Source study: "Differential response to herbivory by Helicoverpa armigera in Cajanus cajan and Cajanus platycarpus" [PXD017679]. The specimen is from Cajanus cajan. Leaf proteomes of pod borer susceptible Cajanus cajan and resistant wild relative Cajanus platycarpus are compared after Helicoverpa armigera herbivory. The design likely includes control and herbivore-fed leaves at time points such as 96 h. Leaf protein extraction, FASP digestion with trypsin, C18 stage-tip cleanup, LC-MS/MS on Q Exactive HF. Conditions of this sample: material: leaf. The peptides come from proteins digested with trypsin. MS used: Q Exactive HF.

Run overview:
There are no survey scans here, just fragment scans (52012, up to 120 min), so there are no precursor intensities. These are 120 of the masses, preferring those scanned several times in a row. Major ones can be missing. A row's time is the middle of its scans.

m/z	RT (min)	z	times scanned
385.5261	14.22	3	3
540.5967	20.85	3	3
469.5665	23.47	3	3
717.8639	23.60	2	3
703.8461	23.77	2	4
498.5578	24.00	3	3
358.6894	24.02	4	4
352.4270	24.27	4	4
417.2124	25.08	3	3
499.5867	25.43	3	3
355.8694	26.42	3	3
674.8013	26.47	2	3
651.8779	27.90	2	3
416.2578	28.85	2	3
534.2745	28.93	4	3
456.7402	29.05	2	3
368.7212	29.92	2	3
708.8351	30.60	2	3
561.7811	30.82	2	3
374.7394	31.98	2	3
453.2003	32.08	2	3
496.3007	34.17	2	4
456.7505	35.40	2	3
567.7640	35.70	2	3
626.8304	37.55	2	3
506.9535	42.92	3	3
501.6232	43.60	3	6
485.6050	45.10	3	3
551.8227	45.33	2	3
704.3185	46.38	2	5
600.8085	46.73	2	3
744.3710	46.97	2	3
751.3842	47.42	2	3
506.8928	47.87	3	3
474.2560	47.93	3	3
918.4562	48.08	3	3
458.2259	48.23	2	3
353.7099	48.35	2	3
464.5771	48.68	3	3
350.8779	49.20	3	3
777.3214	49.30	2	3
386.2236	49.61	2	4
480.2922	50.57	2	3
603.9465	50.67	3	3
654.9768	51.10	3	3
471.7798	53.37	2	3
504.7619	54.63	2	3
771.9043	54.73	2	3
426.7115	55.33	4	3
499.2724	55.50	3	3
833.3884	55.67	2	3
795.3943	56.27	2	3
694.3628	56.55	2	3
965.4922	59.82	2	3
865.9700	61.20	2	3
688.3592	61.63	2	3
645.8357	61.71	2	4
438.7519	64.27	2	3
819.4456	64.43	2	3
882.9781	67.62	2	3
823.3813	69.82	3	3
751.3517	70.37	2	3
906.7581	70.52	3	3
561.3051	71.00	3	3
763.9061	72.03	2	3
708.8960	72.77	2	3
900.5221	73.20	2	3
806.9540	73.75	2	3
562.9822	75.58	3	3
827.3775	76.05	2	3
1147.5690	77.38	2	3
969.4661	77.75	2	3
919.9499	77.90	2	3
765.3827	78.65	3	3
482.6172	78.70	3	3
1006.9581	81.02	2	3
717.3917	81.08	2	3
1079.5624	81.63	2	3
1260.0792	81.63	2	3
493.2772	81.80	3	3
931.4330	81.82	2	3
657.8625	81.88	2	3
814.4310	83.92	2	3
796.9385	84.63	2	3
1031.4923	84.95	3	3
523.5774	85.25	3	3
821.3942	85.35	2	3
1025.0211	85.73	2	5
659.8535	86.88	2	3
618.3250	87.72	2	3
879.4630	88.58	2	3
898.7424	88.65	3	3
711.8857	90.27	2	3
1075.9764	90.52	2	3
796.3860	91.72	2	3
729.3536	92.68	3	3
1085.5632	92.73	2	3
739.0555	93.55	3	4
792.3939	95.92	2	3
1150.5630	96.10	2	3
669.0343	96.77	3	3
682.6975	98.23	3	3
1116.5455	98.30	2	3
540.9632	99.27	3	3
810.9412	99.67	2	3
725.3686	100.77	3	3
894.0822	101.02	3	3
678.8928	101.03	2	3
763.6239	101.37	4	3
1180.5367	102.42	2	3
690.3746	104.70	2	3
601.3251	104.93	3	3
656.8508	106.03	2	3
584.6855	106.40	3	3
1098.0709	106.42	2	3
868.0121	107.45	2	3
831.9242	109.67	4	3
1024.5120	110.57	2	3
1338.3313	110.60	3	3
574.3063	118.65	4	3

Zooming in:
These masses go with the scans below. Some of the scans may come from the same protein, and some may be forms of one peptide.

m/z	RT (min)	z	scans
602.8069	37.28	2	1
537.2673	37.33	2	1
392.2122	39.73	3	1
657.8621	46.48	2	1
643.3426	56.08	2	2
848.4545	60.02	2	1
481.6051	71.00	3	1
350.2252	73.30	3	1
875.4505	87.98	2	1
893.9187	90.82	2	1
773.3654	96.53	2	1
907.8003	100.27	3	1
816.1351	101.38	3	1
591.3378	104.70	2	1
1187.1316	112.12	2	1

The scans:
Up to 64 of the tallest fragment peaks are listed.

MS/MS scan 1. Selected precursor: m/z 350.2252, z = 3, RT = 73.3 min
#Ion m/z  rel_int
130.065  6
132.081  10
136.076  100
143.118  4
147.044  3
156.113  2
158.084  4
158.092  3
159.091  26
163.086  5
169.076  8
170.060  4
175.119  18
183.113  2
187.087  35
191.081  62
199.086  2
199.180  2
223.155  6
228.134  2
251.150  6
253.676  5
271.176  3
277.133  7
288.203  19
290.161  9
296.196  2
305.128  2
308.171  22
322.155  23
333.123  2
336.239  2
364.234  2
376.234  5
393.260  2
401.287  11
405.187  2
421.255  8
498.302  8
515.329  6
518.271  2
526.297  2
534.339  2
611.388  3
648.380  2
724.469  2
Candidate: GIHIINLIR
Est. probability: 99%
From: Small ribosomal subunit protein uS2c (rps2, A0A1D8DAR5)
Peak labels:
a_2	143.118
y_1-NH3	158.092
y_1	175.119
y_2-NH3	271.176
y_2	288.203
b_3-H2O	290.161
b_3	308.171
int(IHI)	364.234
a_4	393.260
y_3	401.287
b_4	421.255
y_4-NH3	498.302
y_4	515.329
b_5	534.339
y_5-NH3	611.388
b_6	648.380
y_6-NH3	724.469

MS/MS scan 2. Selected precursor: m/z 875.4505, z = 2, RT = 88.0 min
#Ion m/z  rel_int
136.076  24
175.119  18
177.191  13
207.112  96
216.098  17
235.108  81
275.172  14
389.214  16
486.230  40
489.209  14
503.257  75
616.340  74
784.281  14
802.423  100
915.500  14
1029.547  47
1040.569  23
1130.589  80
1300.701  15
Candidate: SFAGSGITNLWLNNQK
Est. probability: 99%
From: non-specific serine/threonine protein kinase (KK1_003251, A0A151SQ82)
Peak labels:
a_2	207.112
int(TN)	216.098
b_2	235.108
y_2	275.172
y_3	389.214
y_4-NH3	486.230
b_6-H2O	489.209
y_4	503.257
y_5	616.340
y_6	802.423
y_7	915.500
y_8	1029.547
y_9	1130.589
y_11	1300.701

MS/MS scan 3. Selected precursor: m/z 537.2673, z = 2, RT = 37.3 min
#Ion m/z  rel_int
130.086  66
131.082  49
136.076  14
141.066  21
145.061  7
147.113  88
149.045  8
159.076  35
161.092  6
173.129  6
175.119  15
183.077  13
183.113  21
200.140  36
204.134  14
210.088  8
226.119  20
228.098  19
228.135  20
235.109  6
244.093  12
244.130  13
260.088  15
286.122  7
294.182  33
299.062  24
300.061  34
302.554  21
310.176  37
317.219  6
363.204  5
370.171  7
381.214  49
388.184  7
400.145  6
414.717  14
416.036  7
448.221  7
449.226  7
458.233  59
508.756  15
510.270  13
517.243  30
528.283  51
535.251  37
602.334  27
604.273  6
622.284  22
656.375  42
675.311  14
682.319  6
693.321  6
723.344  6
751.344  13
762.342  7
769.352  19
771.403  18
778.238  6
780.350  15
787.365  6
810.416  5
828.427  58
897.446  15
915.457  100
Candidate: GTSGDKFSFK
Est. probability: 99%
From: Transmembrane emp24 domain-containing protein A (KK1_007675, A0A151U6Q8)
Peak labels:
y_1-NH3	130.086
a_2	131.082
b_2-H2O	141.066
int(SG)	145.061
y_1	147.113
b_2	159.076
b_3-H2O	228.098
int(FS)	235.109
int(DK)	244.130
int(SGD)	260.088
y_2	294.182
y_3-H2O	363.204
y_3	381.214
int(SGDK)	388.184
b_5-H2O	400.145
y_7(2+)	414.717
int(GDKF)	448.221
y_8-H2O(2+)	449.226
y_8(2+)	458.233
y_9(2+)	508.756
y_4-H2O	510.270
y_4	528.283
y_5	656.375
b_7-H2O	675.311
b_7	693.321
b_8-H2O	762.342
y_6	771.403
b_8	780.350
y_7-H2O	810.416
y_7	828.427
y_8-H2O	897.446
y_8	915.457

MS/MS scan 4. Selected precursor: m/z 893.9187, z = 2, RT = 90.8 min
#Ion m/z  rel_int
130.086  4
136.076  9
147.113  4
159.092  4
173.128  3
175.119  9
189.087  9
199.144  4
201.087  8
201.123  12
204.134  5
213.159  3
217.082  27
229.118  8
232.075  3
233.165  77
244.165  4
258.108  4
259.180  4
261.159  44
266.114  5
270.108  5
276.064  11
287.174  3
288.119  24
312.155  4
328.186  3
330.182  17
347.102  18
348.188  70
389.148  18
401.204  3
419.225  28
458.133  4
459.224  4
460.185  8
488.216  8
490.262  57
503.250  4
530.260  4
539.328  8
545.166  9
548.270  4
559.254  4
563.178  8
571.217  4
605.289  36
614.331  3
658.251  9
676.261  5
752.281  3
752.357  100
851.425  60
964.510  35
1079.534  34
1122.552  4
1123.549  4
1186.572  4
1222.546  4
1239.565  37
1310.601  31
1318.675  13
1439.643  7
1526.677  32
Candidate: FLSEAC[Carbamidomethyl]DLVFDAASGGK
Est. probability: 99%
From: Small ribosomal subunit protein uS2c (rps2, A0A1D8DAR5)
Peak labels:
y_1-NH3	130.086
y_1	147.113
int(LS-CO)	173.128
int(SE-CO)	189.087
int(EA)	201.087
int(LS)	201.123
y_2	204.134
int(LV)	213.159
int(SE)	217.082
int(DL)	229.118
int(AC[Carbamidomethyl])	232.075
a_2	233.165
int(DAA)	258.108
b_2	261.159
int(SEA-H2O)	270.108
int(C[Carbamidomethyl]D)	276.064
int(SEA)	288.119
int(DLV)	328.186
b_3-H2O	330.182
int(AC[Carbamidomethyl]D)	347.102
b_3	348.188
int(C[Carbamidomethyl]DL)	389.148
int(LSEA)	401.204
y_5	419.225
b_4-H2O	459.224
int(AC[Carbamidomethyl]DL)	460.185
int(C[Carbamidomethyl]DLV)	488.216
y_6	490.262
b_5-H2O	530.260
b_5	548.270
y_7	605.289
y_8	752.357
y_9	851.425
y_10	964.510
y_11	1079.534
y_12-NH3	1222.546
y_12	1239.565
y_13	1310.601
b_13	1439.643
b_14	1526.677

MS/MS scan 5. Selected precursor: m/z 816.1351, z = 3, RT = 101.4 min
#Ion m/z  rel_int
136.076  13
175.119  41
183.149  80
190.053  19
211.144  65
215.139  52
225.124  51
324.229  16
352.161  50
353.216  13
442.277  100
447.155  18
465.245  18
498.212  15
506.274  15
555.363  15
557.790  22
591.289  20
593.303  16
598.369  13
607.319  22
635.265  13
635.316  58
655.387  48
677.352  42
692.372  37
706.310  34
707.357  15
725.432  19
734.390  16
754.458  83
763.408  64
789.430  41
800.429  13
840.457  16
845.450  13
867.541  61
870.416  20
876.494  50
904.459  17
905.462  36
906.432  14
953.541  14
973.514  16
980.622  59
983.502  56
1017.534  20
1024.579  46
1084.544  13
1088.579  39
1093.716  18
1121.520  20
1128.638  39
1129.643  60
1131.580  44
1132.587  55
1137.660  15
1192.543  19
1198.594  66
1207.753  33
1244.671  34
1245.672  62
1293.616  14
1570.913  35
Candidate: [Acetyl]-ATHLQVAIPEHNLLIVGPGVLGR
Est. probability: 99%
From: NAD-dependent epimerase/dehydratase domain-containing protein (KK1_017421, A0A151T744)
Peak labels:
y_1	175.119
b_3	352.161
b_4	465.245
int(PEHNL)	591.289
b_5	593.303
y_6	598.369
y_7	655.387
b_12(2+)	677.352
b_6	692.372
y_8	754.458
b_7	763.408
y_9	867.541
b_8	876.494
y_10	980.622
y_11	1093.716
y_12	1207.753
y_15	1570.913
Probably mixed in: RSVYEPLQTGLIAIDSM[Oxidation]IPIGR, charge 3, m/z 815.78; its peaks: y_4 442.277, b_4 506.274, y_5 555.363, b_5 635.316, y_7 789.430, b_7 845.450, y_8 904.459, b_8 973.514, y_9 1017.534, y_10 1088.579, b_10 1131.580, b_11 1244.671

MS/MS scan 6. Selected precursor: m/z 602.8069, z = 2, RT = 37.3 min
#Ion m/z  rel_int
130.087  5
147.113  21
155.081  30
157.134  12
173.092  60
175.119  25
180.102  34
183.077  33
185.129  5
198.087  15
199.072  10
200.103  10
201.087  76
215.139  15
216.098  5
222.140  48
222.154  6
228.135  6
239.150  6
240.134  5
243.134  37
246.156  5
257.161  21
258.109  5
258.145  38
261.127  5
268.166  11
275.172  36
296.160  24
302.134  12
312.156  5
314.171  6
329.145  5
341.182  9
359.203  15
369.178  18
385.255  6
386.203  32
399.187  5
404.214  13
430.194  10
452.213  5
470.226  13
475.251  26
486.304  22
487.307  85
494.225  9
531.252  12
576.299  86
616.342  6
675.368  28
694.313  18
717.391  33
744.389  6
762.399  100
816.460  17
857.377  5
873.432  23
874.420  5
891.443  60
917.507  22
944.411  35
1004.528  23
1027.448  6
Candidate: EALESVTAEQK
Est. probability: 99%
From: Transmembrane emp24 domain-containing protein A (KK1_007675, A0A151U6Q8)
Peak labels:
y_1-NH3	130.087
y_1	147.113
int(AL-CO)	157.134
a_2	173.092
b_2-H2O	183.077
int(AL)	185.129
b_2	201.087
int(LE-CO)	215.139
int(LE)	243.134
y_2-H2O	257.161
int(EQ)	258.109
y_2-NH3	258.145
y_2	275.172
b_3-H2O	296.160
int(TAE)	302.134
b_3	314.171
int(AEQ)	329.145
y_3-H2O	386.203
y_3	404.214
int(TAEQ)	430.194
y_4	475.251
y_5	576.299
y_6	675.368
y_7-H2O	744.389
y_7	762.399
y_8-H2O	873.432
y_8-NH3	874.420
y_8	891.443
y_9	1004.528

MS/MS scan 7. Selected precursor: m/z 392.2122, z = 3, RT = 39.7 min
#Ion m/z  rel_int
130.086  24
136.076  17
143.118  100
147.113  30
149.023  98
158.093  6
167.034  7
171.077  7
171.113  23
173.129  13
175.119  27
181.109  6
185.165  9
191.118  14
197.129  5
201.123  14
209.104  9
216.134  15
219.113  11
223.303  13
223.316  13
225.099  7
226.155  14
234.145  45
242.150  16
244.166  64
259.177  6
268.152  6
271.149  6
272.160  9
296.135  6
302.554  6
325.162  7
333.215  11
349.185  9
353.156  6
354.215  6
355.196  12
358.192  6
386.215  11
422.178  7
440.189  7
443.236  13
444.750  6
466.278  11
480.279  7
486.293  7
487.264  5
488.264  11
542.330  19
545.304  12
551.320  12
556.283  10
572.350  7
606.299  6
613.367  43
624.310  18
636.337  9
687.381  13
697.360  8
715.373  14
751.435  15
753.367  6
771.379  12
Candidate: AGSAHSIAFVSK
Est. probability: 99%
From: Urease (I3PA93)
Peak labels:
y_1-NH3	130.086
y_1	147.113
y_2-H2O	216.134
y_2	234.145
int(SIA)	272.160
int(SAH)	296.135
y_3	333.215
int(GSAH)	353.156
y_8(2+)	444.750
y_4	480.279
y_5	551.320
b_7-H2O	606.299
b_7	624.310
y_7	751.435

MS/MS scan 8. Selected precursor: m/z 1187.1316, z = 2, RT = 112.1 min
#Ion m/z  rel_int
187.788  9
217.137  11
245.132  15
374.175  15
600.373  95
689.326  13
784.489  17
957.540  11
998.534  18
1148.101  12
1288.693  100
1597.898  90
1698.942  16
Candidate: MLELGMTPVLPSFSGNVPAALTK
Est. probability: 90%
From: Alpha-N-acetylglucosaminidase (KK1_015318, A0A151SYJ6)
Peak labels:
a_2	217.137
b_2	245.132
b_3	374.175
y_6	600.373
y_10	957.540
y_13	1288.693
y_16	1597.898
y_17	1698.942

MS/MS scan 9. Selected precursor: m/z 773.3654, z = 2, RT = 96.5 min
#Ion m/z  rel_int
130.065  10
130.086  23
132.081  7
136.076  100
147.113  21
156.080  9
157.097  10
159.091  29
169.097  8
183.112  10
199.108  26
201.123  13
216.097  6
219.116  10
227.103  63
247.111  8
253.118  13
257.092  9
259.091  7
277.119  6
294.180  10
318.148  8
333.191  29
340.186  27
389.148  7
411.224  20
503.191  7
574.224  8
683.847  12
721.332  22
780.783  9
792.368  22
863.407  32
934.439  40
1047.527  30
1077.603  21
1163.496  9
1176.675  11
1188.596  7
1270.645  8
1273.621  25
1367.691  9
Candidate: none found

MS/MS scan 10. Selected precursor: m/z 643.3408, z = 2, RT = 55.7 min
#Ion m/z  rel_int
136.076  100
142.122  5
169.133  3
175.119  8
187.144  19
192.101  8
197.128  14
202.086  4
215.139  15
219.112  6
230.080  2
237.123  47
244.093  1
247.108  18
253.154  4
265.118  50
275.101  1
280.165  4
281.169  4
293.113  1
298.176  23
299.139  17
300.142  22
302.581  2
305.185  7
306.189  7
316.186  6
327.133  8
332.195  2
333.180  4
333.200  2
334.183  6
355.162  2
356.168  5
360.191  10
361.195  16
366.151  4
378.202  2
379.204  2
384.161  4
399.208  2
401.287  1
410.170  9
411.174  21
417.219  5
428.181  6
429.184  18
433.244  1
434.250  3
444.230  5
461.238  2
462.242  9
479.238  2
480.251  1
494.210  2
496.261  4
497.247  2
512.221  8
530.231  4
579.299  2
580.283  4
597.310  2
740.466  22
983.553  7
Candidate: SSQNEPEIIIR
Est. probability: 25%
From: Alpha-N-acetylglucosaminidase (KK1_015318, A0A151SYJ6), if the peptide is right
Peak labels:
y_1	175.119
y_3	401.287
y_6	740.466
y_8	983.553

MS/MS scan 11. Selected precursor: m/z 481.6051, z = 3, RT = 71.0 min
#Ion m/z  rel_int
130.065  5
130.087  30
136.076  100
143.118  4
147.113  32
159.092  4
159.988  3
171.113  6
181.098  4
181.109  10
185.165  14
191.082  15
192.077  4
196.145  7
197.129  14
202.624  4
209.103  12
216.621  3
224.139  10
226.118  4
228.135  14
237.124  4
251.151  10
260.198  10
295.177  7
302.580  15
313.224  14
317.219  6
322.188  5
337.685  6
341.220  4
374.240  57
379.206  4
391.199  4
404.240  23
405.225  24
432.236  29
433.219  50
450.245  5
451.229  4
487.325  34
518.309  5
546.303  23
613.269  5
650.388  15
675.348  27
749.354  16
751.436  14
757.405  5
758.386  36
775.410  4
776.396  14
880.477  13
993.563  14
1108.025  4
Candidate: QLAHLETYLGGIK
Est. probability: 99%
From: Small ribosomal subunit protein uS2c (rps2, A0A1D8DAR5)
Peak labels:
y_1-NH3	130.087
immonium Y	136.076
int(LG-CO)	143.118
y_1	147.113
int(LG)	171.113
int(AH-CO)	181.109
int(AH)	209.103
b_4-H2O(2+)	216.621
b_2-H2O	224.139
int(LGG)	228.135
int(HL)	251.151
y_2	260.198
b_3-H2O	295.177
y_3	317.219
int(LAH)	322.188
b_6-H2O(2+)	337.685
int(LGGI)	341.220
y_4	374.240
int(YLGG)	391.199
b_4-H2O	432.236
b_4-NH3	433.219
b_4	450.245
int(AHLE)	451.229
y_5	487.325
b_5-NH3	546.303
y_6	650.388
b_6-NH3	675.348
y_7	751.436
b_7-H2O	775.410
b_7-NH3	776.396
y_8	880.477
y_9	993.563

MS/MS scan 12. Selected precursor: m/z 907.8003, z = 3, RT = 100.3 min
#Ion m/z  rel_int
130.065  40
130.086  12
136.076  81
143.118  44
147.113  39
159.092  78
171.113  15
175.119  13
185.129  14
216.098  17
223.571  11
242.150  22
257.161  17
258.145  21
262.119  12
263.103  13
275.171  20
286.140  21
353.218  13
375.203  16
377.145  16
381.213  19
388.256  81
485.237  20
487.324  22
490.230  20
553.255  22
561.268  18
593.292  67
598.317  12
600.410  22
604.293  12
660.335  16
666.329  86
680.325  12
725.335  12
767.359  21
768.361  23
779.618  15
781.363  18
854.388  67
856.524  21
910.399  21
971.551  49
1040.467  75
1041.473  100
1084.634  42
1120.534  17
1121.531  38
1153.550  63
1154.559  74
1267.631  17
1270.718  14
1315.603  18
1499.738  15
Candidate: MGNLHGWGGPLSQNWLDQQLVLQK as its M+2 isotope
Est. probability: 99%
From: Alpha-N-acetylglucosaminidase (KK1_015318, A0A151SYJ6)
Peak labels:
y_1-NH3	130.086
y_1	147.113
immonium W	159.092
y_2-H2O	257.161
y_2-NH3	258.145
y_2	275.171
y_3	388.256
int(LDQQ)	485.237
y_4	487.324
b_5	553.255
y_5	600.410
b_12(2+)	604.293
b_14(2+)	725.335
y_7	856.524
b_9	910.399
y_8	971.551
y_9	1084.634
b_11	1120.534
b_11 13C	1121.531
y_10	1270.718

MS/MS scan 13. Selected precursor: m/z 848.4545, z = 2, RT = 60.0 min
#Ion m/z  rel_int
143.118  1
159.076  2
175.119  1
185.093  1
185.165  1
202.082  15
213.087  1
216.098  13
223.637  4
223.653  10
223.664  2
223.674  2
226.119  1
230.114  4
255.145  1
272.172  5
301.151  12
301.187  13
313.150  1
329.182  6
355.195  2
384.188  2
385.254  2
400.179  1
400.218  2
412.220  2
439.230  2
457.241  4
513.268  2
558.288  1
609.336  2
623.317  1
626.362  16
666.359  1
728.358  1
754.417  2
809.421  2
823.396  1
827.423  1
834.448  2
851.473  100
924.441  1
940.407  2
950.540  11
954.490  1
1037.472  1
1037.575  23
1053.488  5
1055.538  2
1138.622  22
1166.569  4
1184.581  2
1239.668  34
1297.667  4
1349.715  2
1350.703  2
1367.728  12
Candidate: TGGIQTTSVPQPGSLPR
Est. probability: 99%
From: Alpha-N-acetylglucosaminidase (KK1_015318, A0A151SYJ6)
Peak labels:
b_2	159.076
y_1	175.119
b_3	216.098
int(PQ)	226.119
int(QT)	230.114
y_2-NH3	255.145
y_2	272.172
a_4	301.187
b_4	329.182
int(PGSL)	355.195
y_3	385.254
int(GIQT)	400.218
int(SVPQ)	412.220
b_5-H2O	439.230
b_5	457.241
b_6	558.288
y_6-NH3	609.336
y_6	626.362
b_8-H2O	728.358
y_7	754.417
b_9-H2O	827.423
y_8-NH3	834.448
y_8	851.473
y_9	950.540
y_10	1037.575
y_11	1138.622
y_12	1239.668
y_13-H2O	1349.715
y_13-NH3	1350.703
y_13	1367.728

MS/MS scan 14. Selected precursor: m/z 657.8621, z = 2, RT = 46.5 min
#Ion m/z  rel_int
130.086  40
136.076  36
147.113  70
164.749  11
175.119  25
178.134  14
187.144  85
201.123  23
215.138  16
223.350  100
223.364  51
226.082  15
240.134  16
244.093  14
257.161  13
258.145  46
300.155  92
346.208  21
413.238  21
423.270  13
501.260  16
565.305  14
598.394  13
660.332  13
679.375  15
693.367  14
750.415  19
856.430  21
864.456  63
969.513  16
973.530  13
Candidate: LSLHNAGYLAQK
Est. probability: 99%
From: Urease (I3PA93)
Peak labels:
y_1-NH3	130.086
immonium Y	136.076
y_1	147.113
b_2	201.123
y_2-H2O	257.161
y_2-NH3	258.145
y_3	346.208
y_9(2+)	501.260
b_5	565.305
y_6	679.375
b_7	693.367
y_7	750.415
b_8	856.430
y_8	864.456
b_9	969.513

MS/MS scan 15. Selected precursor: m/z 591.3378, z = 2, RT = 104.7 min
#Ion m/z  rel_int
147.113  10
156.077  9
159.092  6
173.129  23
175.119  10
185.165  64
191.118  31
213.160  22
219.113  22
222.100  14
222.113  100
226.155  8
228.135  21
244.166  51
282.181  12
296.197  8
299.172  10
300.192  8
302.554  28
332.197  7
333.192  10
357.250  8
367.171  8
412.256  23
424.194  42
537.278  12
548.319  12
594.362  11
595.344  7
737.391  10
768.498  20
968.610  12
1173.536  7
Candidate: AFLLSLLGPNH
Est. probability: 99%
From: Annexin (KK1_037452, A0A151RF28)
Peak labels:
y_1	156.077
a_2	191.118
b_2	219.113
b_3	332.197
y_3	367.171
y_4	424.194
y_5	537.278
y_7	737.391
Probably mixed in: LVSILNLALPK, charge 2, m/z 590.89; its peaks: y_1 147.113, b_2 213.160, y_2 244.166, b_3 300.192, y_3 357.250, y_7 768.498, y_9 968.610

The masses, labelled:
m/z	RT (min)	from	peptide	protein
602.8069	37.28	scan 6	EALESVTAEQK	Transmembrane emp24 domain-containing protein A (A0A151U6Q8)
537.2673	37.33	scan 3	GTSGDKFSFK	Transmembrane emp24 domain-containing protein A (A0A151U6Q8)
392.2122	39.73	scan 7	AGSAHSIAFVSK	Urease (I3PA93)
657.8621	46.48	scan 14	LSLHNAGYLAQK	Urease (I3PA93)
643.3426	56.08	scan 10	SSQNEPEIIIR (only a guess)	Alpha-N-acetylglucosaminidase (A0A151SYJ6), if the peptide is right
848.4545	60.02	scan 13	TGGIQTTSVPQPGSLPR	Alpha-N-acetylglucosaminidase (A0A151SYJ6)
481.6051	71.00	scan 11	QLAHLETYLGGIK	rps2
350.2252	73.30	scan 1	GIHIINLIR	rps2
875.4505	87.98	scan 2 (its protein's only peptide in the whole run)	SFAGSGITNLWLNNQK	non-specific serine/threonine protein kinase (A0A151SQ82) (rests on one peptide)
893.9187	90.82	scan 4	FLSEAC[Carbamidomethyl]DLVFDAASGGK	rps2
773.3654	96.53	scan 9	unknown	-
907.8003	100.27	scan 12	MGNLHGWGGPLSQNWLDQQLVLQK as its M+2 isotope	Alpha-N-acetylglucosaminidase (A0A151SYJ6)
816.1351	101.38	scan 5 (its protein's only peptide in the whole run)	[Acetyl]-ATHLQVAIPEHNLLIVGPGVLGR	NAD-dependent epimerase/dehydratase domain-containing protein (A0A151T744) (rests on one peptide)
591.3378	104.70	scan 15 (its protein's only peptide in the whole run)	AFLLSLLGPNH	Annexin (A0A151RF28) (rests on one peptide)
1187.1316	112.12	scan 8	MLELGMTPVLPSFSGNVPAALTK	Alpha-N-acetylglucosaminidase (A0A151SYJ6)

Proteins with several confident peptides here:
- Scans 1, 4 and 11: 3 peptides of Small ribosomal subunit protein uS2c (rps2, A0A1D8DAR5). These scans cover residues 41-49, 53-69 and 144-156 of its 236 residues.
- Scans 3 and 6: 2 peptides of Transmembrane emp24 domain-containing protein A (KK1_007675, A0A151U6Q8). These scans cover residues 82-91 and 145-155 of its 210 residues.
- Scans 7 and 14: 2 peptides of Urease (I3PA93). These scans cover residues 11-22 and 754-765 of its 838 residues.
- Scans 8, 12 and 13: 3 peptides of Alpha-N-acetylglucosaminidase (KK1_015318, A0A151SYJ6). These scans cover residues 125-141, 230-253 and 259-281 of its 802 residues. Scan 10 may belong here too.